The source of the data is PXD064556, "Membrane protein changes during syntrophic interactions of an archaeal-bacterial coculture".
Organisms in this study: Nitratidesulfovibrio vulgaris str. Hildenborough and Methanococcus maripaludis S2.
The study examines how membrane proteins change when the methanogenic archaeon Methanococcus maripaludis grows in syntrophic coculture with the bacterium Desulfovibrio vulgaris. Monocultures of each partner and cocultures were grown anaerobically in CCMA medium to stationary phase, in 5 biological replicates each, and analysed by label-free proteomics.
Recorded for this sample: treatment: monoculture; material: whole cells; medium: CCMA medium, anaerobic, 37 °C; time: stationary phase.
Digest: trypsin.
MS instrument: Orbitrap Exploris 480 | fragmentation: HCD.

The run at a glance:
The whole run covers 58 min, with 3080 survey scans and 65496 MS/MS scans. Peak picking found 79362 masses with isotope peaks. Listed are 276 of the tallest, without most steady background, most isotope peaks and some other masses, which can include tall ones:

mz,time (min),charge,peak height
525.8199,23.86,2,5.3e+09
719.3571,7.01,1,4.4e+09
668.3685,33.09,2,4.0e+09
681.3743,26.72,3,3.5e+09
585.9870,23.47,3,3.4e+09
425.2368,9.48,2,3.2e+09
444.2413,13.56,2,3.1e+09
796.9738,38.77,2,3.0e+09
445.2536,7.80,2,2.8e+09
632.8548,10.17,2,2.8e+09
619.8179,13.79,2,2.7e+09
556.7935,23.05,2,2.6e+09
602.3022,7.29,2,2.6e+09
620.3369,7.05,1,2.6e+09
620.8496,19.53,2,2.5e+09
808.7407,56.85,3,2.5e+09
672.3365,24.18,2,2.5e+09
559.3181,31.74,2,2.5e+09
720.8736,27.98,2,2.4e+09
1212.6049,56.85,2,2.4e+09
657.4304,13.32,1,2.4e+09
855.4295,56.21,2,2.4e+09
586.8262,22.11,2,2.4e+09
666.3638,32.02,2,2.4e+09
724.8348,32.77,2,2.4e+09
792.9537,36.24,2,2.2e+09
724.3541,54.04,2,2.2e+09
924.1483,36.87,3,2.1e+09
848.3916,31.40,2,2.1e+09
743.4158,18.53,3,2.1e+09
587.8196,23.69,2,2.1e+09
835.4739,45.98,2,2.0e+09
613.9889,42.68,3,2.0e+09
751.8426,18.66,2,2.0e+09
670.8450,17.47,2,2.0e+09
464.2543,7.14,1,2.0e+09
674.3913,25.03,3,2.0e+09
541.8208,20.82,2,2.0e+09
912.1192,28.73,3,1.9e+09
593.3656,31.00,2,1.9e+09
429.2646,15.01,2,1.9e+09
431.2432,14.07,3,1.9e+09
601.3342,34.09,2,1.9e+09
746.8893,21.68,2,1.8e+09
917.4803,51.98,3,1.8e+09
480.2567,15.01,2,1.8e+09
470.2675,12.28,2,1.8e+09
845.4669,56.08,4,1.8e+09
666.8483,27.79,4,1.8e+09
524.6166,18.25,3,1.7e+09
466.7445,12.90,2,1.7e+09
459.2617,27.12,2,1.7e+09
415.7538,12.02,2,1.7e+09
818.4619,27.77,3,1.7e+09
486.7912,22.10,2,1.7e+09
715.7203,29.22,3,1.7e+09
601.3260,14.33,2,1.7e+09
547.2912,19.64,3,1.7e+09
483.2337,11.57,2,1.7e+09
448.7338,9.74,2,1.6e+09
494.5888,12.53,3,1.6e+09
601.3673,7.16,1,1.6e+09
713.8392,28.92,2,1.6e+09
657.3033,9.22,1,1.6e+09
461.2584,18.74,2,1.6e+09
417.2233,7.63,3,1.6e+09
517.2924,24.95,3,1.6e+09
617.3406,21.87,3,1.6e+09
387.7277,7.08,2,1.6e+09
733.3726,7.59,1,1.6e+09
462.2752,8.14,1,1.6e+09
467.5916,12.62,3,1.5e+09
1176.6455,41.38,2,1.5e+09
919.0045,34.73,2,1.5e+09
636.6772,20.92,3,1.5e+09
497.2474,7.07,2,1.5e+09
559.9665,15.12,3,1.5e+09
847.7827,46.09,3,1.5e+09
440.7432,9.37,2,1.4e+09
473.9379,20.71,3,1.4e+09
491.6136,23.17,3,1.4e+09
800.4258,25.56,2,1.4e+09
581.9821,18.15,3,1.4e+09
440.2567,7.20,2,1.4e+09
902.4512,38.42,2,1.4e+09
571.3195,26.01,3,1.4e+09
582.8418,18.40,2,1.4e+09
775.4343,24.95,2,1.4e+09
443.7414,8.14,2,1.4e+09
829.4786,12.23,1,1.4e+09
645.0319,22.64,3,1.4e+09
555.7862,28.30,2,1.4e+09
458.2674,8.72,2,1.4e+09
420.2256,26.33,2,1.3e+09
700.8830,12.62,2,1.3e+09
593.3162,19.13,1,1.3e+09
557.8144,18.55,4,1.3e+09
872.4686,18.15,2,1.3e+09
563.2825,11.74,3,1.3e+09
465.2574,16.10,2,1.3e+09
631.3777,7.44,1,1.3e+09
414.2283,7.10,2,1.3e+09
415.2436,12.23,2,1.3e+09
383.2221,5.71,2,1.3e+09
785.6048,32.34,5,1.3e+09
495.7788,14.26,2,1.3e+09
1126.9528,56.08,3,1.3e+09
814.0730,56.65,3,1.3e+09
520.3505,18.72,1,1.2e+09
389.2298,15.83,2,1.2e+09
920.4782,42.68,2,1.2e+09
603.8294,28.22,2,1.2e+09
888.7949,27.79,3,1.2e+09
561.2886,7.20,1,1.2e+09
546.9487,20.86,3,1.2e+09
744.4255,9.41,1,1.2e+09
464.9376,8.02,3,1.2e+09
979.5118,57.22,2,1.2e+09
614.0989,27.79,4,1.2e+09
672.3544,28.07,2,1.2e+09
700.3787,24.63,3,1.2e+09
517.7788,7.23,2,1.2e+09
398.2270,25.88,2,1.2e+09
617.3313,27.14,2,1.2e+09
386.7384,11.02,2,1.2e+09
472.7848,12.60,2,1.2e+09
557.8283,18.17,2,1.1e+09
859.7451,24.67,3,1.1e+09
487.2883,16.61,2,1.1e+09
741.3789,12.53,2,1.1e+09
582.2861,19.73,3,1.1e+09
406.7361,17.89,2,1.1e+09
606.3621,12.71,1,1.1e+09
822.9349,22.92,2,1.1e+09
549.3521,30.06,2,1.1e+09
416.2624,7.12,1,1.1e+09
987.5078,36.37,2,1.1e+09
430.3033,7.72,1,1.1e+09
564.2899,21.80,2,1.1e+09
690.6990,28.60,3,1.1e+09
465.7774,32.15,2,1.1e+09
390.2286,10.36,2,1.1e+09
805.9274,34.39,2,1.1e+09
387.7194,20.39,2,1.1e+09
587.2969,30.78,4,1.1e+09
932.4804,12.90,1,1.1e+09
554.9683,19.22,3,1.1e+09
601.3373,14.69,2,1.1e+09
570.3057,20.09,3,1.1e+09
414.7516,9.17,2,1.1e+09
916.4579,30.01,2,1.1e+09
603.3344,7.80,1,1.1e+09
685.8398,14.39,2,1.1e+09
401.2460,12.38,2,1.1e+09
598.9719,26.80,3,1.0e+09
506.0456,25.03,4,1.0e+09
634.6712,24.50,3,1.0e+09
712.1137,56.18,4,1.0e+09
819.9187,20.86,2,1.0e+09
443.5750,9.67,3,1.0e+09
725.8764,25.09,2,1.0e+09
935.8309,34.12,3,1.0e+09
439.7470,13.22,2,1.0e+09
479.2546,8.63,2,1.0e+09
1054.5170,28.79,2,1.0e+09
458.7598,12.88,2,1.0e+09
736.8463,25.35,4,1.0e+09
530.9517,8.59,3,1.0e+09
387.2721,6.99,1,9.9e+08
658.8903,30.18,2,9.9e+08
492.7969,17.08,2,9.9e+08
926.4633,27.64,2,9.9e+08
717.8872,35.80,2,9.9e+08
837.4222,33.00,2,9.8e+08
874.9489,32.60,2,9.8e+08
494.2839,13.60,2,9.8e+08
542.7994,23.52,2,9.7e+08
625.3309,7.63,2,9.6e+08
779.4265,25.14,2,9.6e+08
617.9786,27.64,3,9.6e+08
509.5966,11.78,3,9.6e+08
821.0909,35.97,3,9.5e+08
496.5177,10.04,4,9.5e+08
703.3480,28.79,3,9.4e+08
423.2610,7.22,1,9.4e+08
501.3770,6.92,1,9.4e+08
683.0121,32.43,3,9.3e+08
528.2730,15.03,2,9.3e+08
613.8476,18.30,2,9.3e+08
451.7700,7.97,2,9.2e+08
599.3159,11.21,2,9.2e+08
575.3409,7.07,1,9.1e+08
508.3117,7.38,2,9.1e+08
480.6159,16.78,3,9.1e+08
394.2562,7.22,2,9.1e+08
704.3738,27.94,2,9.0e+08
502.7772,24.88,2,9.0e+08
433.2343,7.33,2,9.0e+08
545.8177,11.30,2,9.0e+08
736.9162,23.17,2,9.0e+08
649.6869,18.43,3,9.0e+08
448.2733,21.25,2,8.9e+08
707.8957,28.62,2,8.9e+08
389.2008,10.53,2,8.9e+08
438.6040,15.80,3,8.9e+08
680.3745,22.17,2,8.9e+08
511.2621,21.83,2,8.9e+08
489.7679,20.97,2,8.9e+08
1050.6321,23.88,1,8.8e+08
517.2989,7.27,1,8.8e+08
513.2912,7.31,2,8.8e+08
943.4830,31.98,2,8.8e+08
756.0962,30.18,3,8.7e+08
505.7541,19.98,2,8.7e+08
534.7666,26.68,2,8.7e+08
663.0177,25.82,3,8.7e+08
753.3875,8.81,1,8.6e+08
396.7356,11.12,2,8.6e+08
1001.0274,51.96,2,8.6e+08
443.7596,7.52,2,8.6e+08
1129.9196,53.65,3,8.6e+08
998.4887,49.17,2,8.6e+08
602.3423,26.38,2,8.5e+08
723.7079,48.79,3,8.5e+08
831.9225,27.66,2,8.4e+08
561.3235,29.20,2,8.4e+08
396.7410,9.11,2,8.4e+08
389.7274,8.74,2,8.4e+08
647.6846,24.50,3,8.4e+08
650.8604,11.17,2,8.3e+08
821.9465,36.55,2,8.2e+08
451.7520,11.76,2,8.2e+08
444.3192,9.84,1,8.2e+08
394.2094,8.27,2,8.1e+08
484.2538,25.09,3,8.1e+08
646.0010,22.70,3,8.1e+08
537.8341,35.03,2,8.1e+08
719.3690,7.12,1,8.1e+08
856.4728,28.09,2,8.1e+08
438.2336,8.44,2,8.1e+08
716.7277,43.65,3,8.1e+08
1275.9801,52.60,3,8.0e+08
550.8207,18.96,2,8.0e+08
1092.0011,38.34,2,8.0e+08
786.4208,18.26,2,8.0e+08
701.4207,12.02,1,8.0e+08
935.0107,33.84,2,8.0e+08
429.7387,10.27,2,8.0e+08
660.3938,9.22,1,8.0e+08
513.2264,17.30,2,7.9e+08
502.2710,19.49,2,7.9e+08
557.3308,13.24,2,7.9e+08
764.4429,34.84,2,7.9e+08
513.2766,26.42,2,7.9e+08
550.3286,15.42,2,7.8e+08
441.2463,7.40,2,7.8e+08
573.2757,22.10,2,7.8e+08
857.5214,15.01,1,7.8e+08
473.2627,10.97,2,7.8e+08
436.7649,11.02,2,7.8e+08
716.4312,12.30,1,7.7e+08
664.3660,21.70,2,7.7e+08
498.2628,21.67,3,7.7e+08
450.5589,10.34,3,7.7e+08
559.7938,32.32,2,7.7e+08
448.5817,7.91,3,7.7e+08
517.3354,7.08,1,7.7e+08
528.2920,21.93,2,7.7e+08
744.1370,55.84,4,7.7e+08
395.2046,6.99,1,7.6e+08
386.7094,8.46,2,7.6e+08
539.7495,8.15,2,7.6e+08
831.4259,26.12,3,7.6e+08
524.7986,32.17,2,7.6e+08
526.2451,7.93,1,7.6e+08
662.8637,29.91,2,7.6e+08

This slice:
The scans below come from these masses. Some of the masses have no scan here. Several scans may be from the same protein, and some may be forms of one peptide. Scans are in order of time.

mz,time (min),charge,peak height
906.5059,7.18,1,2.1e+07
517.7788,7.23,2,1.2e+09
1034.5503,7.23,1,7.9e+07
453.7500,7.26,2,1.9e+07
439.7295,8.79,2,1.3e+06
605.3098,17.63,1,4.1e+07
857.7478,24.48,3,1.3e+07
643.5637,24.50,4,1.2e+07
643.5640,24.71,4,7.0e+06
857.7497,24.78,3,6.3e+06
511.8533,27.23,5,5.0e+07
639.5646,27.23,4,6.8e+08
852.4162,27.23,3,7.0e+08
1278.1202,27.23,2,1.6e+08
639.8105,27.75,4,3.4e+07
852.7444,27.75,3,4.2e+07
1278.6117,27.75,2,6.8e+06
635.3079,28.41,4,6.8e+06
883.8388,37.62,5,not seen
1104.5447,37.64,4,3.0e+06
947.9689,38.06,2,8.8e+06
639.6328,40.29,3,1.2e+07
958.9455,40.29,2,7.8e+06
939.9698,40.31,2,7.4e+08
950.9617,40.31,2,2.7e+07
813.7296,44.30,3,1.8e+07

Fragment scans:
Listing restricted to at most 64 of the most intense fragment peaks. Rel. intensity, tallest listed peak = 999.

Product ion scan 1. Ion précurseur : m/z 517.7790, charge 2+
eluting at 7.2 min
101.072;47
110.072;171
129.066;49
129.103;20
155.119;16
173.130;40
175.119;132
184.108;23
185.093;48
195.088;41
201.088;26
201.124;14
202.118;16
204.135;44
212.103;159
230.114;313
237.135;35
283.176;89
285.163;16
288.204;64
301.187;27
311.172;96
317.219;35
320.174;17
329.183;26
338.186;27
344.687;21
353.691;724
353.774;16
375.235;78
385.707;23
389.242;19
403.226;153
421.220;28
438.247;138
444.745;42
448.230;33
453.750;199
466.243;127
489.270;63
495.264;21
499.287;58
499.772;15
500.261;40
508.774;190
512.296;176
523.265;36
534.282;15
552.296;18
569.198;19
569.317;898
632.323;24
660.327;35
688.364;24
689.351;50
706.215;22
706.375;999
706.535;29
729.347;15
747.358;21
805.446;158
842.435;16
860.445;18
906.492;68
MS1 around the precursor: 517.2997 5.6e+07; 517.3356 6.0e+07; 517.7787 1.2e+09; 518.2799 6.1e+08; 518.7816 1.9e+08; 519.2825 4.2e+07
Fragment annotation: y1 +R at 175.12; y2 +L at 288.20; y3 +S at 375.24; y4 +H at 512.30; y5 +G at 569.32; y5^2+ at 285.16; y6 +H at 706.38; y6^2+ at 353.69; y7 +V at 805.45; y7^2+ at 403.23; y8 +T at 906.49; y8^2+ at 453.75; y9^2+ +A at 489.27; b2 +GA at 129.07; b3 +T at 230.11; b4 +V at 329.18; b5 +H at 466.24; b6 +G at 523.27; b7 +H at 660.33; b8 +S at 747.36; b9 +L at 860.45; y4-17 at 495.26; y5-17 at 552.30; y6-18 at 688.36; y6-17 at 689.35; y6-18^2+ at 344.69; y8-18^2+ at 444.75; b3-18 at 212.10; b4-18 at 311.17; b5-18 at 448.23; b8-18 at 729.35; b9-18 at 842.44; a2 at 101.07; a3 at 202.12; a4 at 301.19; a5 at 438.25; a7 at 632.32; p-18^2+ at 508.77; int TV-28 at 173.13; int HG at 195.09; int TV at 201.12; int VH at 237.14; immonium H at 110.07
Proposed sequence: GATVHGHSLR - confident, 99%

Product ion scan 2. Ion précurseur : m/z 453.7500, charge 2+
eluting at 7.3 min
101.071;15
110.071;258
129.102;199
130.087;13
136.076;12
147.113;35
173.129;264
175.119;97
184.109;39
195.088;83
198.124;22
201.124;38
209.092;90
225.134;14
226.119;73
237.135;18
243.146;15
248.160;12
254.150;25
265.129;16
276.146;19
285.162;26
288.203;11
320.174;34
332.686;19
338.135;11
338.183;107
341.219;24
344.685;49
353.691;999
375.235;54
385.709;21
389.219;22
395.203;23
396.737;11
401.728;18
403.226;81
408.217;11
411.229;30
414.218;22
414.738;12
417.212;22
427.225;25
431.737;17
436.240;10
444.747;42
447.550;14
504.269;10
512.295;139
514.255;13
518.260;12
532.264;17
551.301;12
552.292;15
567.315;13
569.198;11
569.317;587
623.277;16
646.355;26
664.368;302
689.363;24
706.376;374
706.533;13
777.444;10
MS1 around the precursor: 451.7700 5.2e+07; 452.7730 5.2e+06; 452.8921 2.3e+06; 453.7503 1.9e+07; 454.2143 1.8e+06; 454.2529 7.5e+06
Against scan 1, this peptide measures about 128.06 Da lighter. Shared peaks include that scan's y2, y3, y4, y5, y5^2+, y6, y6^2+ and y7^2+. Shifted by that mass: that scan's b4 to 201.12 (b2 here), b5 to 338.18 (b3 here), b6 to 395.20 (b4 here), b7 to 532.26 (b5 here).
Fragment annotation: y1 +R at 175.12; y2 +L at 288.20; y3 +S at 375.24; y4 +H at 512.30; y5 +G at 569.32; y5^2+ at 285.16; y6 +H at 706.38; y6^2+ at 353.69; y7^2+ +V at 403.23; b2 +TV at 201.12; b3 +H at 338.18; b4 +G at 395.20; b5 +H at 532.26; y5-18 at 551.30; y5-17 at 552.29; y6-18^2+ at 344.69; b3-18 at 320.17; b5-18 at 514.26; a2 at 173.13; a5 at 504.27; p-18^2+ at 444.75; int HG at 195.09; int VH at 237.14; immonium H at 110.07
Proposed sequence: TVHGHSLR - confident, 99%

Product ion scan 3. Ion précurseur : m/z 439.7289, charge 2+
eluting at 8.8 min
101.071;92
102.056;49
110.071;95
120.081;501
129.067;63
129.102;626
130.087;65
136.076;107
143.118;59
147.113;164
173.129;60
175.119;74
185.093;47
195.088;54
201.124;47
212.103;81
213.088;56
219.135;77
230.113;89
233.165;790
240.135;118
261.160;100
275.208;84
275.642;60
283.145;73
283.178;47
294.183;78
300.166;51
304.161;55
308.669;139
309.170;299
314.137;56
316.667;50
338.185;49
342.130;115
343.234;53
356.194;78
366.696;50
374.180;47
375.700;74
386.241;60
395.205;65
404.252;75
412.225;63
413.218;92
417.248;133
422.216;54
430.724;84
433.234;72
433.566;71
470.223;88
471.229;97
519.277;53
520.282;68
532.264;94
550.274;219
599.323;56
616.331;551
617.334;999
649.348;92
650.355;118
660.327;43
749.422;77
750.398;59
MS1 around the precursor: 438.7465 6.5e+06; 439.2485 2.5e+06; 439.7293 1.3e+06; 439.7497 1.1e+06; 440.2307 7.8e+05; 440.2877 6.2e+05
Compared with scan 1, this peptide measures about 156.10 Da lighter. Recurring here: scan 1's b2, b3 and b7. Moved by the same mass, divided by the ion's charge: that scan's y3 to 219.14 (y2 here), y4 to 356.19 (y3 here), y5 to 413.22 (y4 here), y6 to 550.27 (y5 here), y6^2+ to 275.64 (y5^2+ here).
Fragment annotation: y2 +SL at 219.14; y3 +H at 356.19; y4 +G at 413.22; y5 +H at 550.27; y5^2+ at 275.64; y6 +V at 649.35; y7 +T at 750.40; y7^2+ at 375.70; b2 +GA at 129.07; b3 +T at 230.11; b7 at 660.33; b8^2+ +S at 374.18; y2-18 at 201.12; y3-18 at 338.19; y4-18 at 395.21; y5-18 at 532.26; y7-18^2+ at 366.70; b3-18 at 212.10; a2 at 101.07; p-18^2+ at 430.72; immonium H at 110.07
Proposed sequence: GATVHGHSL - confident, 99%

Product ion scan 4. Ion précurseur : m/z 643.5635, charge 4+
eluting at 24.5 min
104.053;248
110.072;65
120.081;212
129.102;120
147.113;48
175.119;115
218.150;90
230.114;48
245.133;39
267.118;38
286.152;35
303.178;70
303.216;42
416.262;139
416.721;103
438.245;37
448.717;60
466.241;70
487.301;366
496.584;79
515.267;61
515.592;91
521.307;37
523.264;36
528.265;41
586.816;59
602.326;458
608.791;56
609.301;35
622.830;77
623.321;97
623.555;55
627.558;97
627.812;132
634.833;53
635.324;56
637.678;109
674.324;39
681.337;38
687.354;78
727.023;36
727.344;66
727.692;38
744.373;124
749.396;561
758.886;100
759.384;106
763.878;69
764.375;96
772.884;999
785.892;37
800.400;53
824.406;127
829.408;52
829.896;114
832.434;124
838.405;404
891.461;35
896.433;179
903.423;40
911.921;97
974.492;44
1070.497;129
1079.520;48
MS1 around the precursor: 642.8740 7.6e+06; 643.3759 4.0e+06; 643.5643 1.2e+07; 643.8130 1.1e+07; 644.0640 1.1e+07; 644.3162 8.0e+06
Relative to scan 1, the neutral mass is about 1536.68 Da heavier. Shared peaks include that scan's b3, b5, b6 and y1.
Fragment annotation: y1 +R at 175.12; y2 +Q at 303.18; y3 +L at 416.26; y4 +A at 487.30; y5 +D at 602.33; y6 +F at 749.40; y7 +M(+15.99) at 896.43; y7^2+ at 448.72; b3 +GAT at 230.11; b5 +VH at 466.24; b6 +G at 523.26; b12^2+ at 622.83; b13^2+ +E at 687.35; b14^2+ +N at 744.37; b14^3+ at 496.58; b15^2+ +G at 772.88; b15^3+ at 515.59; b16^2+ +M at 838.41; b17^2+ +M(+15.99) at 911.92; y2-17 at 286.15; y7-64 at 832.43; y7-64^2+ at 416.72; b15-18^2+ at 763.88; b15-17^2+ at 764.38; b16-17^2+ at 829.90; a5 at 438.25; p-64^4+ at 627.56; immonium M at 104.05; immonium H at 110.07; immonium F at 120.08; p-64^4+ iso1 at 627.81
Proposed sequence: GATVHGHSLRLDENGMM(+15.99)FDALQR - confident, 99%

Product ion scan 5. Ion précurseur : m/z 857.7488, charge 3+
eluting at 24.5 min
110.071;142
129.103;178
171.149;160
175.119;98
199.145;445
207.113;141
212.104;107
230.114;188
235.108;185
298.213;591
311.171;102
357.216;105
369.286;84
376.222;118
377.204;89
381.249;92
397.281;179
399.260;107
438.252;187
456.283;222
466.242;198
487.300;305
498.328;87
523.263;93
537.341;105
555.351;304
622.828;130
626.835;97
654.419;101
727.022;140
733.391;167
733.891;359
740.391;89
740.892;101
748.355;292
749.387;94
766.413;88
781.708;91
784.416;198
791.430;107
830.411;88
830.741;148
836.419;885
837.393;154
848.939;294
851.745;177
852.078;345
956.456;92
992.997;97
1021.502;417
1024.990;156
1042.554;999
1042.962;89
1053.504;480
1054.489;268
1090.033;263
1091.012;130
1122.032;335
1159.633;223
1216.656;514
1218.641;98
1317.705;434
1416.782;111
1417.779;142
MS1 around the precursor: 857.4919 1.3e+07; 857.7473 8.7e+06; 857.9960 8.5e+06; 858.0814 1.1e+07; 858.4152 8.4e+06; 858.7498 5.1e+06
Fragment annotation: y1 +R at 175.12; y4 +ALQ at 487.30; y6 +FD at 749.39; y16^2+ at 956.46; y17^2+ +H at 1024.99; y18^2+ +G at 1053.50; y19^2+ +H at 1122.03; b3 +GAT at 230.11; b5 +VH at 466.24; b6 +G at 523.26; b12^2+ at 622.83; b19^2+ at 1042.96; y18-64^2+ at 1021.50; y19-64^2+ at 1090.03; b3-18 at 212.10; b4-18 at 311.17; b16-18^2+ at 837.39; p-64^3+ at 836.42; p-18^3+ at 851.75; p-17^3+ at 852.08; immonium H at 110.07
Proposed sequence: GATVHGHSLRLDENGM(+15.99)MFDALQR - tentative, 45%; alternatively GATVHGHSLRLDENGMM(+15.99)FDALQR - tentative, 45%
The fragments leave the site open.

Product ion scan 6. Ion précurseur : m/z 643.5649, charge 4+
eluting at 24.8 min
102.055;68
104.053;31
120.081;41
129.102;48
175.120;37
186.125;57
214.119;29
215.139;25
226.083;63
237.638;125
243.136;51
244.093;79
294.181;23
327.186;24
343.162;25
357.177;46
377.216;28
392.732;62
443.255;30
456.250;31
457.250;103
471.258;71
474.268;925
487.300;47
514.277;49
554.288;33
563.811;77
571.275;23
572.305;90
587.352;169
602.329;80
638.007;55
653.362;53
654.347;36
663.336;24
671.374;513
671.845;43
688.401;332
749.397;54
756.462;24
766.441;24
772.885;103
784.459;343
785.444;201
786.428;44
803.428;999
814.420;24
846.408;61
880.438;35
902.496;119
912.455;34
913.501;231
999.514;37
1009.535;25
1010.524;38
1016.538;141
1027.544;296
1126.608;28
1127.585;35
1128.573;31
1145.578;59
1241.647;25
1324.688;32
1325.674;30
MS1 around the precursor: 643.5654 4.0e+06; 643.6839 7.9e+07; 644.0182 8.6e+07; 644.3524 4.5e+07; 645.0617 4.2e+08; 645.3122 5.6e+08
The same precursor as scan 4 and at about the same time. A modification may sit on another residue here, which would move the fragments between the two sites. Recurring here: scan 4's b15^2+, y1, y4, y5 and y6.
Fragment annotation: y1 +R at 175.12; y4 +ALQ at 487.30; y5 +D at 602.33; y6 +F at 749.40; y7 +M at 880.44; y14^3+ at 571.28; b10 at 1016.54; b11^3+ +L at 377.22; b15^2+ at 772.89; b16^2+ +M(+15.99) at 846.41; b10-17 at 999.51; immonium E at 102.06; immonium M at 104.05; immonium F at 120.08
Proposed sequence: GATVHGHSLRLDENGM(+15.99)MFDALQR - fairly confident, 90%
Likely also present: KQDVTVIENVDTLPTTR, charge 3, m/z 643.68; its peaks: b4 at 471.26; y4 at 474.27; b5 at 572.31; y5 at 587.35; b6 at 671.37; y6 at 688.40; b7 at 784.46; y7 at 803.43; y8 at 902.50; b8 at 913.50; b9 at 1027.54; y10 at 1145.58; b11 at 1241.65

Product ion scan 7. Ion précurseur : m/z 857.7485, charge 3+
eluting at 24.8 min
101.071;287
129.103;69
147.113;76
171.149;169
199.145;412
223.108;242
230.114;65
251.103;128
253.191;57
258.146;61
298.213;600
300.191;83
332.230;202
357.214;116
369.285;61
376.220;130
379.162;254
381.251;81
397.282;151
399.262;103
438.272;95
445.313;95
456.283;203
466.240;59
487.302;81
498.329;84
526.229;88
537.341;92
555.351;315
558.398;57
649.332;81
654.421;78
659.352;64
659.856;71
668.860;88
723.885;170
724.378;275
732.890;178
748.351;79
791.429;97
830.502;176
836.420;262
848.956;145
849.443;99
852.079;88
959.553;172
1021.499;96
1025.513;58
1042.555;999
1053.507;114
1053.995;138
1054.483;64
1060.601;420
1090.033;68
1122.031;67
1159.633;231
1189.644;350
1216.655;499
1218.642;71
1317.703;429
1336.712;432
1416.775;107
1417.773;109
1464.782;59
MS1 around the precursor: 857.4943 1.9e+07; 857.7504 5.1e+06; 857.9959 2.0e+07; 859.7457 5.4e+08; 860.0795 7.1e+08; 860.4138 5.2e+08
Fragment annotation: y4 at 487.30; y18^2+ at 1053.51; y19^2+ +H at 1122.03; b3 +GAT at 230.11; b5 +VH at 466.24; y18-64^2+ at 1021.50; y19-64^2+ at 1090.03; a2 at 101.07; p-64^3+ at 836.42; p-17^3+ at 852.08
Proposed sequence: GATVHGHSLRLDENGMM(+15.99)FDALQR - doubtful, 30%; alternatively GATVHGHSLRLDENGM(+15.99)MFDALQR - doubtful, 30%
The fragments leave the site open.
Likely also present: SYQFETESNALIGKK, charge 2, m/z 857.94; its peaks: y1 at 147.11; b2 at 251.10; y3 at 332.23; b3 at 379.16; y4 at 445.31; b4 at 526.23; y5 at 558.40; y9 at 959.55; y10 at 1060.60; y11 at 1189.64; y12 at 1336.71; y13 at 1464.78

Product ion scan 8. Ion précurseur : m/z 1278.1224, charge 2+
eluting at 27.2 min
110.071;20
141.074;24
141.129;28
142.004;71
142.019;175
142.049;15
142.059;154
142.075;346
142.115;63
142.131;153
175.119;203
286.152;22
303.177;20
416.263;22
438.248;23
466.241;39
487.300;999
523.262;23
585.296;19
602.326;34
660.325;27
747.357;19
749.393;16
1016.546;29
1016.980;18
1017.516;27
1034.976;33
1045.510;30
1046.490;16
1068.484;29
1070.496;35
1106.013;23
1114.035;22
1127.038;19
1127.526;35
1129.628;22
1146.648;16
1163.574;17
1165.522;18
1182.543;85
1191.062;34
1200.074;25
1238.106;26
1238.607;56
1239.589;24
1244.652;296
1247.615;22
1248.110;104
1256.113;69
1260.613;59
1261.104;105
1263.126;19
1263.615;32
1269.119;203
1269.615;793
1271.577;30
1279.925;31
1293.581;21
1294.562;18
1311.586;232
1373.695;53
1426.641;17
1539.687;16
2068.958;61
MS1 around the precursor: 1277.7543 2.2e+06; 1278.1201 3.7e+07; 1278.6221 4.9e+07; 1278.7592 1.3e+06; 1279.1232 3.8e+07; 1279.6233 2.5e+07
Relative to scan 4, this peptide measures about 15.99 Da lighter. The peaks in common include that scan's b5, b6, y1, y2, y3, y4, y5 and y6.
Fragment annotation: y1 +R at 175.12; y2 +Q at 303.18; y3 +L at 416.26; y4 +A at 487.30; y5 +D at 602.33; y6 +F at 749.39; y9 +GMM at 1068.48; y10 +N at 1182.54; y11 +E at 1311.59; y13 +LD at 1539.69; y17^2+ at 1016.98; y18^2+ +G at 1045.51; y19^2+ +H at 1114.04; y20^2+ +V at 1163.57; b5 at 466.24; b6 +G at 523.26; b7 +H at 660.33; b8 +S at 747.36; b10 +LR at 1016.55; b11 +L at 1129.63; b12 +D at 1244.65; b13 +E at 1373.70; b19 at 2068.96; b19^2+ at 1034.98; b20^2+ +A at 1070.50; b21^2+ +L at 1127.04; b22^2+ +Q at 1191.06; y2-17 at 286.15; y5-17 at 585.30; y10-17 at 1165.52; y11-18 at 1293.58; y11-17 at 1294.56; a5 at 438.25; p-18^2+ at 1269.12; p-17^2+ at 1269.62; immonium H at 110.07
Proposed sequence: GATVHGHSLRLDENGMMFDALQR - confident, 99%

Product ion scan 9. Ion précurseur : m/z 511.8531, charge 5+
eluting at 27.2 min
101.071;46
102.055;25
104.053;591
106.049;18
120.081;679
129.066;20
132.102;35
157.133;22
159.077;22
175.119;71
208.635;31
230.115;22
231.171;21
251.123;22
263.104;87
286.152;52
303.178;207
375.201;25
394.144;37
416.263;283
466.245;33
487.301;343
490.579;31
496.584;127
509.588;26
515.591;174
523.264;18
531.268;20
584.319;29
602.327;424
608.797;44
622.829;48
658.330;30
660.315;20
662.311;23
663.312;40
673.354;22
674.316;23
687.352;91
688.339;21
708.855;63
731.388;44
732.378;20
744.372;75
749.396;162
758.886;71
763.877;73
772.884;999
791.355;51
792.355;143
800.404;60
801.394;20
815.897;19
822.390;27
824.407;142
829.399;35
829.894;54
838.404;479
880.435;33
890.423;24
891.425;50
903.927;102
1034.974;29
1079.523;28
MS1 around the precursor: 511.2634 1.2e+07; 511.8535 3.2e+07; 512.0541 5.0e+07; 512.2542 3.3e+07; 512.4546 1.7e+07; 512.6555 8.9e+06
Same neutral mass as scan 8, at another charge and at about the same time. Recurring here: that scan's b6, b19^2+, y1, y2, y3, y4, y5 and y6.
Fragment annotation: y1 +R at 175.12; y2 +Q at 303.18; y3 +L at 416.26; y3^2+ at 208.64; y4 +A at 487.30; y5 +D at 602.33; y6 +F at 749.40; y6^2+ at 375.20; y7 +M at 880.44; b2 +GA at 129.07; b3 +T at 230.12; b5 +VH at 466.25; b6 +G at 523.26; b12^2+ at 622.83; b13^2+ +E at 687.35; b14^2+ +N at 744.37; b14^3+ at 496.58; b15^2+ +G at 772.88; b15^3+ at 515.59; b16^2+ +M at 838.40; b17^2+ +M at 903.93; b19^2+ +FD at 1034.97; y2-17 at 286.15; y5-18 at 584.32; y6-18 at 731.39; b15-18^2+ at 763.88; b16-18^2+ at 829.40; b16-17^2+ at 829.89; a2 at 101.07; int FD at 263.10; int MFD at 394.14; immonium E at 102.06; immonium M at 104.05; immonium F at 120.08
Proposed sequence: GATVHGHSLRLDENGMMFDALQR - confident, 99%

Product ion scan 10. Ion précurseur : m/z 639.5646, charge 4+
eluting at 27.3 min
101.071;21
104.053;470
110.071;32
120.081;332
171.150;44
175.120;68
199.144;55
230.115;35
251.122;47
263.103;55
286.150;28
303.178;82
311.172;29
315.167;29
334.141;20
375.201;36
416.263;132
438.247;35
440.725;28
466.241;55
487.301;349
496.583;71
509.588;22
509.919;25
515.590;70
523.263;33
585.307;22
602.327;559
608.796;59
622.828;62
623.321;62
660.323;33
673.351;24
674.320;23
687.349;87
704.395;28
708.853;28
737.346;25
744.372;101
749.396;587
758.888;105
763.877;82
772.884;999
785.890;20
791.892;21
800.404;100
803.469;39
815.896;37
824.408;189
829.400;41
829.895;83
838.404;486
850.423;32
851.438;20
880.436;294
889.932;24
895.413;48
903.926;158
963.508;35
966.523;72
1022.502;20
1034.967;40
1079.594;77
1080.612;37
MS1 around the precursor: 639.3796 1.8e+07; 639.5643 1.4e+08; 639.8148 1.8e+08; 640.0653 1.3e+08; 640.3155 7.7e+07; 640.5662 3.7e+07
Same neutral mass as scan 9, at another charge and at about the same time. Shared peaks include that scan's y1, y2, y3, y4, y5, y6, y6^2+ and y7.
Fragment annotation: y1 +R at 175.12; y2 +Q at 303.18; y3 +L at 416.26; y4 +A at 487.30; y5 +D at 602.33; y6 +F at 749.40; y6^2+ at 375.20; y7 +M at 880.44; y7^2+ at 440.73; b3 +GAT at 230.12; b5 +VH at 466.24; b6 +G at 523.26; b7 +H at 660.32; b12^2+ at 622.83; b13^2+ +E at 687.35; b14^2+ +N at 744.37; b14^3+ at 496.58; b15^2+ +G at 772.88; b15^3+ at 515.59; b16^2+ +M at 838.40; b17^2+ +M at 903.93; b19^2+ +FD at 1034.97; y2-17 at 286.15; b4-18 at 311.17; b15-18^2+ at 763.88; b16-18^2+ at 829.40; b16-17^2+ at 829.90; b17-17^2+ at 895.41; a2 at 101.07; a5 at 438.25; int FD at 263.10; int FDA at 334.14; immonium M at 104.05; immonium H at 110.07; immonium F at 120.08
Proposed sequence: GATVHGHSLRLDENGMMFDALQR - confident, 99%

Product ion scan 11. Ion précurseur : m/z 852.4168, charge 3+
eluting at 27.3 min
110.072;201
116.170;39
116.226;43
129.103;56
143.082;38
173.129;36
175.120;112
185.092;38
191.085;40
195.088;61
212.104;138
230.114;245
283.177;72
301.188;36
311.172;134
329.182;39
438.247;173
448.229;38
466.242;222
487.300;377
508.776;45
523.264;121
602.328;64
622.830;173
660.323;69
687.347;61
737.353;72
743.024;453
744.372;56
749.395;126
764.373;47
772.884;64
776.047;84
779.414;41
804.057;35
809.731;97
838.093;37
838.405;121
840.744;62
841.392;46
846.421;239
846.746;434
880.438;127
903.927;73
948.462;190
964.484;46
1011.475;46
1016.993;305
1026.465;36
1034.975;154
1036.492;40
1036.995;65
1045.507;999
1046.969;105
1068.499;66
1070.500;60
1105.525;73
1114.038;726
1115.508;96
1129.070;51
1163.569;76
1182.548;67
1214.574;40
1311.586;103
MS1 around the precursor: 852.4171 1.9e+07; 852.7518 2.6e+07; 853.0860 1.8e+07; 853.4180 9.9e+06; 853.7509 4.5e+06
Same neutral mass as scan 9, at another charge and at about the same time. Shared peaks include that scan's b16^2+, b17^2+, b19^2+, y1, y4, y5, y6 and y7.
Fragment annotation: y1 +R at 175.12; y4 +ALQ at 487.30; y5 +D at 602.33; y6 +F at 749.40; y7 +M at 880.44; y8 +M at 1011.48; y9 +G at 1068.50; y10 +N at 1182.55; y11 +E at 1311.59; y16^2+ at 948.46; y17^2+ +H at 1016.99; y18^2+ +G at 1045.51; y19^2+ +H at 1114.04; y20^2+ +V at 1163.57; y20^3+ at 776.05; y21^3+ +T at 809.73; b3 +GAT at 230.11; b4 +V at 329.18; b5 +H at 466.24; b6 +G at 523.26; b7 +H at 660.32; b10^2+ +SLR at 508.78; b12^2+ +LD at 622.83; b13^2+ +E at 687.35; b14^2+ +N at 744.37; b15^2+ +G at 772.88; b16^2+ +M at 838.41; b17^2+ +M at 903.93; b19^2+ +FD at 1034.98; b20^2+ +A at 1070.50; y18-18^2+ at 1036.49; y18-17^2+ at 1037.00; y19-17^2+ at 1105.53; b3-18 at 212.10; b4-18 at 311.17; b5-18 at 448.23; b15-17^2+ at 764.37; b19-17^2+ at 1026.47; a4 at 301.19; a5 at 438.25; p-17^3+ at 846.75; int HG at 195.09; immonium H at 110.07
Proposed sequence: GATVHGHSLRLDENGMMFDALQR - confident, 99%

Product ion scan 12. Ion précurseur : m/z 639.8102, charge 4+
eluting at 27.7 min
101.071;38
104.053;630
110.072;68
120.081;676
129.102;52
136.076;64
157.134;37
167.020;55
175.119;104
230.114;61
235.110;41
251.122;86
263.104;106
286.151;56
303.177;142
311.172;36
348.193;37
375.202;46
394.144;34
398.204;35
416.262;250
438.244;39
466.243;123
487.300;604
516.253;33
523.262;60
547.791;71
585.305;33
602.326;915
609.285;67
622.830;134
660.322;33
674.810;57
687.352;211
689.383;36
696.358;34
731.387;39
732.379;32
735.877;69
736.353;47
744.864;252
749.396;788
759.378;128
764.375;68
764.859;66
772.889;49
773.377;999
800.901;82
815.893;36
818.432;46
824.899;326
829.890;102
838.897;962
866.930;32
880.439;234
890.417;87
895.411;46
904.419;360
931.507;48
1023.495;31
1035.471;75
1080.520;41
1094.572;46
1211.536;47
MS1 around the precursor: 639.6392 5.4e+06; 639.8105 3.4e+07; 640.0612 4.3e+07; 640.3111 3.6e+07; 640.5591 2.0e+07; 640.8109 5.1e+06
Against scan 8, the neutral mass is about 0.98 Da heavier. Recurring here: that scan's b6, b7, y1, y2, y3, y4, y5 and y6. Shifted by that mass, divided by the ion's charge: scan 8's b19^2+ to 1035.47.
Fragment annotation: y1 +R at 175.12; y2 +Q at 303.18; y3 +L at 416.26; y4 +A at 487.30; y5 +D at 602.33; y6 +F at 749.40; y6^2+ at 375.20; y7 +M at 880.44; b3 +GAT at 230.11; b5 +VH at 466.24; b6 +G at 523.26; b7 +H at 660.32; b12^2+ at 622.83; b13^2+ +E at 687.35; b14^2+ +N(+0.98) at 744.86; b15^2+ +G at 773.38; b16^2+ +M at 838.90; b17^2+ +M at 904.42; b19^2+ +FD at 1035.47; y2-17 at 286.15; y5-17 at 585.31; y6-18 at 731.39; b4-18 at 311.17; b14-17^2+ at 736.35; b15-18^2+ at 764.38; b15-17^2+ at 764.86; b16-18^2+ at 829.89; b17-18^2+ at 895.41; a2 at 101.07; a5 at 438.24; int FD-28 at 235.11; int FD at 263.10; int MFD at 394.14; immonium M at 104.05; immonium H at 110.07; immonium F at 120.08
Proposed sequence: GATVHGHSLRLDEN(+0.98)GMMFDALQR - confident, 99%

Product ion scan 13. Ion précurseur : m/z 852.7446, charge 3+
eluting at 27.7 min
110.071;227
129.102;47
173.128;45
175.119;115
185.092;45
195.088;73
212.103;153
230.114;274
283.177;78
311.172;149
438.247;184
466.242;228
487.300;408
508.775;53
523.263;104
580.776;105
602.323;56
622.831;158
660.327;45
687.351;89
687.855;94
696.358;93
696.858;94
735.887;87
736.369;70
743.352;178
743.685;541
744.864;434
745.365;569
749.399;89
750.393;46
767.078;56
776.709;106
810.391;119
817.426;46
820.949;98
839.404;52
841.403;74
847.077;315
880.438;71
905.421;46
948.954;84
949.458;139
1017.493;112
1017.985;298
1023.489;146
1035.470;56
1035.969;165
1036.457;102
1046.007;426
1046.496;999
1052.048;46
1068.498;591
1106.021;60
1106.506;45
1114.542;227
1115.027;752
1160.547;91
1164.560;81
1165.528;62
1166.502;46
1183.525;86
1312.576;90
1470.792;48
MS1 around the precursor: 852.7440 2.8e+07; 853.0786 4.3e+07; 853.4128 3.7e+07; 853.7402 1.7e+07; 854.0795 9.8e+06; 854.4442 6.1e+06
The same neutral mass as scan 12, in a different charge state and at about the same time. The peaks in common include scan 12's b13^2+, b14^2+, b19^2+, y1, y4, y5, y6 and y7.
Fragment annotation: y1 +R at 175.12; y4 +ALQ at 487.30; y5 +D at 602.32; y6 +F at 749.40; y7 +M at 880.44; y9 +GM at 1068.50; y10 +N(+0.98) at 1183.53; y11 +E at 1312.58; y16^2+ at 948.95; b3 +GAT at 230.11; b5 +VH at 466.24; b6 +G at 523.26; b7 +H at 660.33; b10^2+ +SLR at 508.78; b12^2+ +LD at 622.83; b13^2+ +E at 687.35; b14^2+ +N(+0.98) at 744.86; b19^2+ at 1035.47; y10-17 at 1166.50; b3-18 at 212.10; b4-18 at 311.17; a5 at 438.25; int HG at 195.09; immonium H at 110.07; b13^2+ iso1 at 687.86; b14^2+ iso1 at 745.37; y16^2+ iso1 at 949.46
Proposed sequence: GATVHGHSLRLDEN(+0.98)GMMFDALQR - confident, 99%

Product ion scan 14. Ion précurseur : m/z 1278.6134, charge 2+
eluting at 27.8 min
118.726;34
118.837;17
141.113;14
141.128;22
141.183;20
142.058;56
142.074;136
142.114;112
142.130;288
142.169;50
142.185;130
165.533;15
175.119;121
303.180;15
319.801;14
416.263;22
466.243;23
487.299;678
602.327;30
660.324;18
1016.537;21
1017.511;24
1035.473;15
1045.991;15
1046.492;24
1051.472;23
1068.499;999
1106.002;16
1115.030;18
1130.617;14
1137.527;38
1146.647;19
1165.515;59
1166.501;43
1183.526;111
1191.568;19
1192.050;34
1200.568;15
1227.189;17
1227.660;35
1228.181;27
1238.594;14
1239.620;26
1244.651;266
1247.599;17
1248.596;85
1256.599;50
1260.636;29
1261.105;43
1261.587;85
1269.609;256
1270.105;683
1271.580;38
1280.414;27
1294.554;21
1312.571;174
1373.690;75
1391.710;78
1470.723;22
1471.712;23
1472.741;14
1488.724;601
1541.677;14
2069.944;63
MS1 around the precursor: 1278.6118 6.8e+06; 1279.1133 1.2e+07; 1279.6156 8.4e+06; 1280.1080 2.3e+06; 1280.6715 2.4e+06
The same neutral mass as scan 13, at another charge and at about the same time. Recurring here: scan 13's b7, b19^2+, y1, y4, y5, y9, y10 and y11.
Fragment annotation: y1 +R at 175.12; y2 +Q at 303.18; y3 +L at 416.26; y4 +A at 487.30; y5 +D at 602.33; y9 at 1068.50; y10 +N(+0.98) at 1183.53; y11 +E at 1312.57; y18^2+ at 1045.99; b5 at 466.24; b7 +GH at 660.32; b10 +SLR at 1016.54; b12 +LD at 1244.65; b13 +E at 1373.69; b14 +N(+0.98) at 1488.72; b19^2+ at 1035.47; y9-17 at 1051.47; y10-18 at 1165.52; y10-17 at 1166.50; y11-18 at 1294.55; y19-17^2+ at 1106.00; b14-18 at 1470.72; p-18^2+ at 1269.61; p-17^2+ at 1270.11; y18^2+ iso1 at 1046.49
Proposed sequence: GATVHGHSLRLDEN(+0.98)GMMFDALQR - confident, 99%

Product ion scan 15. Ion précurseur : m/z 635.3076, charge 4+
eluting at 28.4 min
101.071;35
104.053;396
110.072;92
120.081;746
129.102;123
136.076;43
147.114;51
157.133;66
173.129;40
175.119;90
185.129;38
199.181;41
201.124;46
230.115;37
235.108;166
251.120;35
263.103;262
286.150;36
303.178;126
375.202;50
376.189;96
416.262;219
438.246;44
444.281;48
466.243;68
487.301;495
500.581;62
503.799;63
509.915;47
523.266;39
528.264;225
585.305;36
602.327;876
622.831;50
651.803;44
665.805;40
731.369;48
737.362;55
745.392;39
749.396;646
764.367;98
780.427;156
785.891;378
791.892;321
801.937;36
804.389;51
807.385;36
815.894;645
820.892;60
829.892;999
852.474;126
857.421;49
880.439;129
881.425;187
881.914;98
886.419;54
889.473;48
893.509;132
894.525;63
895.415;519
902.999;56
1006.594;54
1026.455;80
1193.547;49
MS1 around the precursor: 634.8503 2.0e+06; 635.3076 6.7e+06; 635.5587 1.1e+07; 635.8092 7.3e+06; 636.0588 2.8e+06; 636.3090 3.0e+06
Relative to scan 11, the neutral mass is about 17.03 Da lighter. The peaks in common include scan 11's b5, b6, b12^2+, y1, y4, y5, y6 and y7. Shifted by that mass, divided by the ion's charge: that scan's b15^2+ to 764.37, b16^2+ to 829.89, b17^2+ to 895.42, b19^2+ to 1026.46.
Fragment annotation: y1 +R at 175.12; y2 +Q at 303.18; y3 +L at 416.26; y4 +A at 487.30; y5 +D at 602.33; y6 +F at 749.40; y6^2+ at 375.20; y7 +M at 880.44; b3 +GAT at 230.12; b5 +VH at 466.24; b6 +G at 523.27; b12^2+ at 622.83; b15^2+ +EN(-17.03)G at 764.37; b15^3+ at 509.92; b16^2+ +M at 829.89; b17^2+ +M at 895.42; b19^2+ +FD at 1026.46; y2-17 at 286.15; y5-17 at 585.31; b16-18^2+ at 820.89; a2 at 101.07; a5 at 438.25; int AL-28 at 157.13; int TV-28 at 173.13; int AL at 185.13; int TV at 201.12; int FD-28 at 235.11; int FD at 263.10; immonium M at 104.05; immonium H at 110.07; immonium F at 120.08
Proposed sequence: GATVHGHSLRLDEN(-17.03)GMMFDALQR - leaning, 70%

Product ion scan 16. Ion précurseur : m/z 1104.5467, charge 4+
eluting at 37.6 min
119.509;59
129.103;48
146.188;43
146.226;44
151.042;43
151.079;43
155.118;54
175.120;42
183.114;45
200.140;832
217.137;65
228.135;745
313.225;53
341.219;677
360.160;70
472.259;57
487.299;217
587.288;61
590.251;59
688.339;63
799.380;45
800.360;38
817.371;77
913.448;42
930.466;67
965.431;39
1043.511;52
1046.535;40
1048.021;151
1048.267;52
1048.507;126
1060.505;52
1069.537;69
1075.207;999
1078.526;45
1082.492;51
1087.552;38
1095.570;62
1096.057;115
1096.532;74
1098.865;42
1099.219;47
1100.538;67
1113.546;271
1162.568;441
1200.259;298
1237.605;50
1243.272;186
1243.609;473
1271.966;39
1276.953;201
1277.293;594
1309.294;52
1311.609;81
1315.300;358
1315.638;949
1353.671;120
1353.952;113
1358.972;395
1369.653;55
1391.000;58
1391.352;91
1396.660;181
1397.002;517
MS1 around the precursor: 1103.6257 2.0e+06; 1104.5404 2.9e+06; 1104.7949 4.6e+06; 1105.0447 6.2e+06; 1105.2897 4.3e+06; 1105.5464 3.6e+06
Fragment annotation: y1 +R at 175.12; y4 +ALQ at 487.30; y30^3+ at 1075.21; y31^3+ +D at 1113.55; y32^3+ +F at 1162.57; y33^3+ +L at 1200.26; y34^3+ +E at 1243.27; y35^3+ +T at 1276.95; y36^3+ +D at 1315.30; y37^3+ +M at 1358.97; y38^3+ +L at 1396.66; b2 +NI at 228.14; b3 +L at 341.22; b4 +M at 472.26; b5 +D at 587.29; b6 +T at 688.34; b7 +E at 817.37; b8 +L at 930.47; b30^3+ at 1078.53; b35^3+ at 1271.97; b7-18 at 799.38; b7-17 at 800.36; b8-17 at 913.45; b9-17 at 1060.51; a2 at 200.14; a3 at 313.23; int LMD at 360.16; y34^3+ iso1 at 1243.61; y35^3+ iso1 at 1277.29; y36^3+ iso1 at 1315.64; y38^3+ iso1 at 1397.00
Proposed sequence: NILMDTELFDPATSGVRGATVHGHSLRLDENGMMFDALQR - tentative, 45%; alternatively NLLMDTELFDPATSGVRGATVHGHSLRLDENGMMFDALQR - tentative, 45%
Mass alone cannot separate the I and L versions.

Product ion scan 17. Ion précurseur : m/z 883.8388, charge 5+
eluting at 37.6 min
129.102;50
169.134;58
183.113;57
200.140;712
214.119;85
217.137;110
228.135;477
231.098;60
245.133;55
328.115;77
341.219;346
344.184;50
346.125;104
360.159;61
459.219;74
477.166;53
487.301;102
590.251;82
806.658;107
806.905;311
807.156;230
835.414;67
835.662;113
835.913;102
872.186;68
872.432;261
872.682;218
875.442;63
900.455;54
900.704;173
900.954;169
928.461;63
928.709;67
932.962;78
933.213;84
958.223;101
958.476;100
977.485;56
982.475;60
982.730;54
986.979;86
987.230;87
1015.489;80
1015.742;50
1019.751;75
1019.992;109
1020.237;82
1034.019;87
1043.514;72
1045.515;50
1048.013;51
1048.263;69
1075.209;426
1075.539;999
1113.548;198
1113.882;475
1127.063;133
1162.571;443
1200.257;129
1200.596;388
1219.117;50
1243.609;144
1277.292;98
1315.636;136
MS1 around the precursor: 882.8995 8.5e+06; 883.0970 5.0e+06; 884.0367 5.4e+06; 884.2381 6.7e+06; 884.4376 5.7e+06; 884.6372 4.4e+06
Fragment annotation: y4 at 487.30; y30^3+ at 1075.21; y31^3+ +D at 1113.55; y32^3+ +F at 1162.57; y33^3+ +L at 1200.26; b2 +NI at 228.14; b3 +L at 341.22; b20^2+ at 1045.52; a2 at 200.14; int DTE-18 at 328.12; int TEL at 344.18; int DTE at 346.13; int LMD at 360.16; int MDTE at 477.17; y30^3+ iso1 at 1075.54; y31^3+ iso1 at 1113.88; y33^3+ iso1 at 1200.60
Proposed sequence: NILMDTELFDPATSGVRGATVHGHSLRLDENGMMFDALQR - doubtful, 30%; alternatively NLLMDTELFDPATSGVRGATVHGHSLRLDENGMMFDALQR - doubtful, 30%
Mass alone cannot separate the I and L versions.

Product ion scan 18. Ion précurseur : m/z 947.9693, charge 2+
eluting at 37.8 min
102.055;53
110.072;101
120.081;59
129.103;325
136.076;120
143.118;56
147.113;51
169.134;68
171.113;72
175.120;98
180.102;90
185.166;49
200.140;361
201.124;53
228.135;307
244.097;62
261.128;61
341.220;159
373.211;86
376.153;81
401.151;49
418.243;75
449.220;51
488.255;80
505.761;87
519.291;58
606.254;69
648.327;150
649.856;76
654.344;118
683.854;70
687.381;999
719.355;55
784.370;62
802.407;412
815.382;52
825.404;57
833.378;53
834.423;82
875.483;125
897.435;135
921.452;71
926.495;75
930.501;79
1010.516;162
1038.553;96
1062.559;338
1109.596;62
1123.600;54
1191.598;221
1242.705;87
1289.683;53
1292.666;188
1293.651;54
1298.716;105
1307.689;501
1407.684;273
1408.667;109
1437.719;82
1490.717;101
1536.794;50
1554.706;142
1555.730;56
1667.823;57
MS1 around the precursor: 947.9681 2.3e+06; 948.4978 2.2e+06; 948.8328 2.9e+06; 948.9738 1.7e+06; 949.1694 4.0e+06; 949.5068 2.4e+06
Fragment annotation: y1 +R at 175.12; y4 +SGV at 418.24; y5 +T at 519.29; y7 +PA at 687.38; y8 +D at 802.41; y10 +LF at 1062.56; y11 +E at 1191.60; y12 +T at 1292.67; y13 +D at 1407.68; y14 +M(+15.99) at 1554.71; b2 +NI at 228.14; b3 +L at 341.22; b4 +M(+15.99) at 488.26; b7 +DTE at 833.38; y14-64 at 1490.72; y15-18^2+ at 825.40; a2 at 200.14; int LM(+15.99) at 261.13; int LM(+15.99)D at 376.15; immonium E at 102.06; immonium F at 120.08
Proposed sequence: NILM(+15.99)DTELFDPATSGVR - tentative, 50%; alternatively NLLM(+15.99)DTELFDPATSGVR - tentative, 50%
Mass alone cannot separate the I and L versions.

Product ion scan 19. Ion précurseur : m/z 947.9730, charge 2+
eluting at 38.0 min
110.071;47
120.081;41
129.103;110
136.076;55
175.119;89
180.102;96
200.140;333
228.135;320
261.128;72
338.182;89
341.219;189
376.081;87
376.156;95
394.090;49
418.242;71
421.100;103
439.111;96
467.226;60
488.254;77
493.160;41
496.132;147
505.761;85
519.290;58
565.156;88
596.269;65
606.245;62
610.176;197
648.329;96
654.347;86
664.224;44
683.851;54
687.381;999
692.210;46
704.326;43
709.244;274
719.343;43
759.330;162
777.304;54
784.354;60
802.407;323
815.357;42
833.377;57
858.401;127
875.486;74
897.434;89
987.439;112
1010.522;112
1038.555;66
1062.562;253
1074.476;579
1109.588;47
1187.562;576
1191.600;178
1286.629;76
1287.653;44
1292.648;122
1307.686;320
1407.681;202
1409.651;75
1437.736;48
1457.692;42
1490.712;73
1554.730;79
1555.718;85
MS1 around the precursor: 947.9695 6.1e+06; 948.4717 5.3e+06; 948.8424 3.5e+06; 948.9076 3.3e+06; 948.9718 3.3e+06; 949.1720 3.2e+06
Fragment annotation: y1 +R at 175.12; y4 +SGV at 418.24; y5 +T at 519.29; y7 +PA at 687.38; y8 +D at 802.41; y10 +LF at 1062.56; y11 +E at 1191.60; y12 +T at 1292.65; y13 +D at 1407.68; b2 +NI at 228.14; b3 +L at 341.22; b4 +M(+15.99) at 488.25; b6 +DT at 704.33; b7 +E at 833.38; y14-64 at 1490.71; b7-18 at 815.36; a2 at 200.14; int LM(+15.99) at 261.13; int LM(+15.99)D at 376.16; int M(+15.99)DTE at 493.16; immonium F at 120.08
Proposed sequence: NILM(+15.99)DTELFDPATSGVR - tentative, 50%; alternatively NLLM(+15.99)DTELFDPATSGVR - tentative, 50%
Mass alone cannot separate the I and L versions.

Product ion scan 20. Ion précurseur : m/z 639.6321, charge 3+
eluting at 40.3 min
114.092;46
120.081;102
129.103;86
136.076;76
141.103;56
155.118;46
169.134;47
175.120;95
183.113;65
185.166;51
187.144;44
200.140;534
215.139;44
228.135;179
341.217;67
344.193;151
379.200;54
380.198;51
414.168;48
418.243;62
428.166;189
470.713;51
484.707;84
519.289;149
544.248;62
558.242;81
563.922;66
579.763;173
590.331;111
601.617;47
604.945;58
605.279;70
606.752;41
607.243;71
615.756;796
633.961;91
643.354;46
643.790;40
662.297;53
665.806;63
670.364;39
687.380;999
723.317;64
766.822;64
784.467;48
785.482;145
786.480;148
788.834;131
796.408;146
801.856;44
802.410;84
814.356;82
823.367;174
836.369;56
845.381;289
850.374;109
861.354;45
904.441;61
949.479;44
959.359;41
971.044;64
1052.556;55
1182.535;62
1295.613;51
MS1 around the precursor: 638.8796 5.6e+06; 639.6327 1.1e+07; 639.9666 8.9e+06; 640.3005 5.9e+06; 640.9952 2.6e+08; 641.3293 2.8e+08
Fragment annotation: y1 +R at 175.12; y4 +SGV at 418.24; y5 +T at 519.29; y6 +A at 590.33; y7 +P at 687.38; y7^2+ at 344.19; y8 +D at 802.41; y9 +F at 949.48; y12^2+ +TE(+37.95)L at 665.81; y13^2+ +D at 723.32; y14^2+ +M at 788.83; y15^2+ +L at 845.38; y15^3+ at 563.92; y16^3+ +I at 601.62; b2 +NI at 228.14; b3 +L at 341.22; y15-18^2+ at 836.37; a2 at 200.14; p-17^3+ at 633.96; immonium F at 120.08
Proposed sequence: NILMDTELFDPATSGVR, carrying a calcium ion in place of two protons (+37.947 Da) at an undetermined site - tentative, 45%; alternatively NLLMDTELFDPATSGVR plus a calcium ion in place of two protons (+37.947 Da), site not determined - tentative, 45%
Mass alone cannot separate the I and L versions.

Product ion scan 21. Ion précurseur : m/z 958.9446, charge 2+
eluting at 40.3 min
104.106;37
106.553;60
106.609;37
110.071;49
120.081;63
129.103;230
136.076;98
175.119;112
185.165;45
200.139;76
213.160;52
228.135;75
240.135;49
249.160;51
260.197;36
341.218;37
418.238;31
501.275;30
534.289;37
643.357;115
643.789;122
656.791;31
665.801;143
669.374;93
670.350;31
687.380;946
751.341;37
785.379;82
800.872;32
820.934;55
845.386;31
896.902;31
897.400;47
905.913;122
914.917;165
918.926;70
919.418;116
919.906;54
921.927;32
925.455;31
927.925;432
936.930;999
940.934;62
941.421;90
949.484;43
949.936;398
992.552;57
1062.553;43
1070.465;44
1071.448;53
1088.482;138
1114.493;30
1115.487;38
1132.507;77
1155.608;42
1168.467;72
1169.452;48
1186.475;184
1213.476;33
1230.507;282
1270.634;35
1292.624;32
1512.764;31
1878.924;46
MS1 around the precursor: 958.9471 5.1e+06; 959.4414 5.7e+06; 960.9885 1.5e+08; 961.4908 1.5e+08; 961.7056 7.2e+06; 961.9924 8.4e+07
Fragment annotation: y1 +R at 175.12; y4 +SGV at 418.24; y7 +PAT at 687.38; y9 +FD at 949.48; y10 +L at 1062.55; y12 +TE at 1292.62; y15^2+ +LMD(+37.95) at 845.39; b2 +NI at 228.14; b3 +L at 341.22; b9 at 1115.49; b10 +D at 1230.51; y5-18 at 501.28; y7-18 at 669.37; y7-17 at 670.35; y8-17 at 785.38; b10-17 at 1213.48; a2 at 200.14; p-18^2+ at 949.94; immonium F at 120.08
Proposed sequence: NILMDTELFDPATSGVR + a calcium ion in place of two protons (+37.947 Da) (site open) - tentative, 45%; alternatively NLLMDTELFDPATSGVR, carrying a calcium ion in place of two protons (+37.947 Da) at an undetermined site - tentative, 45%
Mass alone cannot separate the I and L versions.

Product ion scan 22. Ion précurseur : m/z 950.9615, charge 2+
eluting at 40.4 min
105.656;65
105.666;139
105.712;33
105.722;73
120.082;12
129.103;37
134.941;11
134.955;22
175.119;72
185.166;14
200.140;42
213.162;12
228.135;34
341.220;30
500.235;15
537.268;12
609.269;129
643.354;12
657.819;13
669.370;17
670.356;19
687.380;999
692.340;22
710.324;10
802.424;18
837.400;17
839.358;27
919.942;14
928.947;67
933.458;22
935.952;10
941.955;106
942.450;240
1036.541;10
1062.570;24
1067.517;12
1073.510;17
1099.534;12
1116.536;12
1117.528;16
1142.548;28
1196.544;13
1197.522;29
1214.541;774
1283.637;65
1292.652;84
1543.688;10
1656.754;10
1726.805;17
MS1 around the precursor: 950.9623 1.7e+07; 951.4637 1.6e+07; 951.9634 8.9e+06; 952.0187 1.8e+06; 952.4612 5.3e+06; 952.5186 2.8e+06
Fragment annotation: y1 +R at 175.12; y7 at 687.38; y10 +LFD at 1062.57; y12 +TE at 1292.65; y15^2+ +LMD(+21.98) at 837.40; b2 +NI at 228.14; b3 +L at 341.22; b5 +MD(+21.98) at 609.27; b6 +T at 710.32; b7 +E at 839.36; b10 +LFD at 1214.54; b16 at 1726.81; y7-18 at 669.37; y7-17 at 670.36; y14-17 at 1543.69; y15-17 at 1656.75; b10-17 at 1197.52; a2 at 200.14; p-18^2+ at 941.96; p-17^2+ at 942.45; immonium F at 120.08
Proposed sequence: NILMDTELFDPATSGVR plus a sodium ion in place of a proton (+21.982 Da), site not determined - doubtful, 20%; alternatively NLLMDTELFDPATSGVR and a sodium ion in place of a proton (+21.982 Da), position not fixed by the fragments - doubtful, 20%
Mass alone cannot separate the I and L versions.

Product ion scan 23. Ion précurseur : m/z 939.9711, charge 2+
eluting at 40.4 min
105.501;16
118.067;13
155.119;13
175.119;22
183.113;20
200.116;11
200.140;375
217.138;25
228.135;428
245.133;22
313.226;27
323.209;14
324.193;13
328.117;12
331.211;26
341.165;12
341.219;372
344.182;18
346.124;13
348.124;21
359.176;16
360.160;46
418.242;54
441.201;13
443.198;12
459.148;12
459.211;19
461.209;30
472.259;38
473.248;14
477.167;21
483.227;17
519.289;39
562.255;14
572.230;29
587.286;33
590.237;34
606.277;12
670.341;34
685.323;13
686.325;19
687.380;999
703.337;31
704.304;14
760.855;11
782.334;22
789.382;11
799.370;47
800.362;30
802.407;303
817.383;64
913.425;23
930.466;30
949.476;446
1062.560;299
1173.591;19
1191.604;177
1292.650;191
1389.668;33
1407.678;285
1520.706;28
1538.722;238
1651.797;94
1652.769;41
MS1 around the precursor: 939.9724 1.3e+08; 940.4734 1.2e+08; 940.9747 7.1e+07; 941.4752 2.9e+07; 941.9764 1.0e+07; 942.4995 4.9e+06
Fragment annotation: y1 +R at 175.12; y3 +GV at 331.21; y4 +S at 418.24; y5 +T at 519.29; y7 +PA at 687.38; y8 +D at 802.41; y9 +F at 949.48; y10 +L at 1062.56; y11 +E at 1191.60; y12 +T at 1292.65; y13 +D at 1407.68; y14 +M at 1538.72; y15 +L at 1651.80; b2 +NI at 228.14; b3 +L at 341.22; b4 +M at 472.26; b5 +D at 587.29; b7 +TE at 817.38; b8 +L at 930.47; y11-18 at 1173.59; y13-18 at 1389.67; y14-18 at 1520.71; y14-18^2+ at 760.86; b3-18 at 323.21; b3-17 at 324.19; b7-18 at 799.37; a2 at 200.14; a3 at 313.23; a7 at 789.38; int LM-28 at 217.14; int LM at 245.13; int DTE-18 at 328.12; int TEL at 344.18; int DTE at 346.12; int MDT at 348.12; int LMD at 360.16; int DTEL at 459.21; int LMDT at 461.21; int MDTE at 477.17
Proposed sequence: NILMDTELFDPATSGVR - tentative, 50%; alternatively NLLMDTELFDPATSGVR - tentative, 50%
Mass alone cannot separate the I and L versions.

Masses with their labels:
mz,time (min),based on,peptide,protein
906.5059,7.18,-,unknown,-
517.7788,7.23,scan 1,GATVHGHSLR,mcrG
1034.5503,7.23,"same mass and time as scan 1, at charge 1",GATVHGHSLR,mcrG
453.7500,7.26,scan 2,TVHGHSLR,mcrG
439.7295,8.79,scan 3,GATVHGHSL,mcrG
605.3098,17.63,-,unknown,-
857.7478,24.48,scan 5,GATVHGHSLRLDENGM(+15.99)MFDALQR (site uncertain),mcrG
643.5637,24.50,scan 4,GATVHGHSLRLDENGMM(+15.99)FDALQR,mcrG
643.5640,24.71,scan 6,GATVHGHSLRLDENGM(+15.99)MFDALQR,mcrG
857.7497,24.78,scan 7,GATVHGHSLRLDENGMM(+15.99)FDALQR (only a guess),"mcrG, if the peptide is right"
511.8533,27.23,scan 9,GATVHGHSLRLDENGMMFDALQR,mcrG
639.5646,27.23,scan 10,GATVHGHSLRLDENGMMFDALQR,mcrG
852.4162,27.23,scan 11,GATVHGHSLRLDENGMMFDALQR,mcrG
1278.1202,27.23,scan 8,GATVHGHSLRLDENGMMFDALQR,mcrG
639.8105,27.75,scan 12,GATVHGHSLRLDEN(+0.98)GMMFDALQR,mcrG
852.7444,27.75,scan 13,GATVHGHSLRLDEN(+0.98)GMMFDALQR,mcrG
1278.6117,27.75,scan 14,GATVHGHSLRLDEN(+0.98)GMMFDALQR,mcrG
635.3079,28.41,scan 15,GATVHGHSLRLDEN(-17.03)GMMFDALQR (uncertain),"mcrG, if the peptide is right"
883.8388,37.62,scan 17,NILMDTELFDPATSGVRGATVHGHSLRLDENGMMFDALQR (only a guess),"mcrG, if the peptide is right"
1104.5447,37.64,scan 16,NILMDTELFDPATSGVRGATVHGHSLRLDENGMMFDALQR (I or L uncertain),mcrG
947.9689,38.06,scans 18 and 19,NILM(+15.99)DTELFDPATSGVR (I or L uncertain),mcrG
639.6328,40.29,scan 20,NILMDTELFDPATSGVR + a calcium ion in place of two protons (+37.947 Da) (site open) (I or L uncertain),mcrG
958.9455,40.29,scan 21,NILMDTELFDPATSGVR with a calcium ion in place of two protons (+37.947 Da); the site is not settled (I or L uncertain),mcrG
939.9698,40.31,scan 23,NILMDTELFDPATSGVR (I or L uncertain),mcrG
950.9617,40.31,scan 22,NILMDTELFDPATSGVR with a sodium ion in place of a proton (+21.982 Da); the site is not settled (only a guess),"mcrG, if the peptide is right"
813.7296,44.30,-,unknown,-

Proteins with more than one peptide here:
- Scans 1, 2, 3, 4, 5, 6, 8, 9, 10, 11, 12, 13, 14, 16, 18, 19, 20, 21 and 23: 6 peptides of Methyl-coenzyme M reductase subunit gamma (mcrG, Q6LWZ6). These scans cover residues 139-178 of its 260 residues. Scans 7, 15, 17 and 22 may belong here too.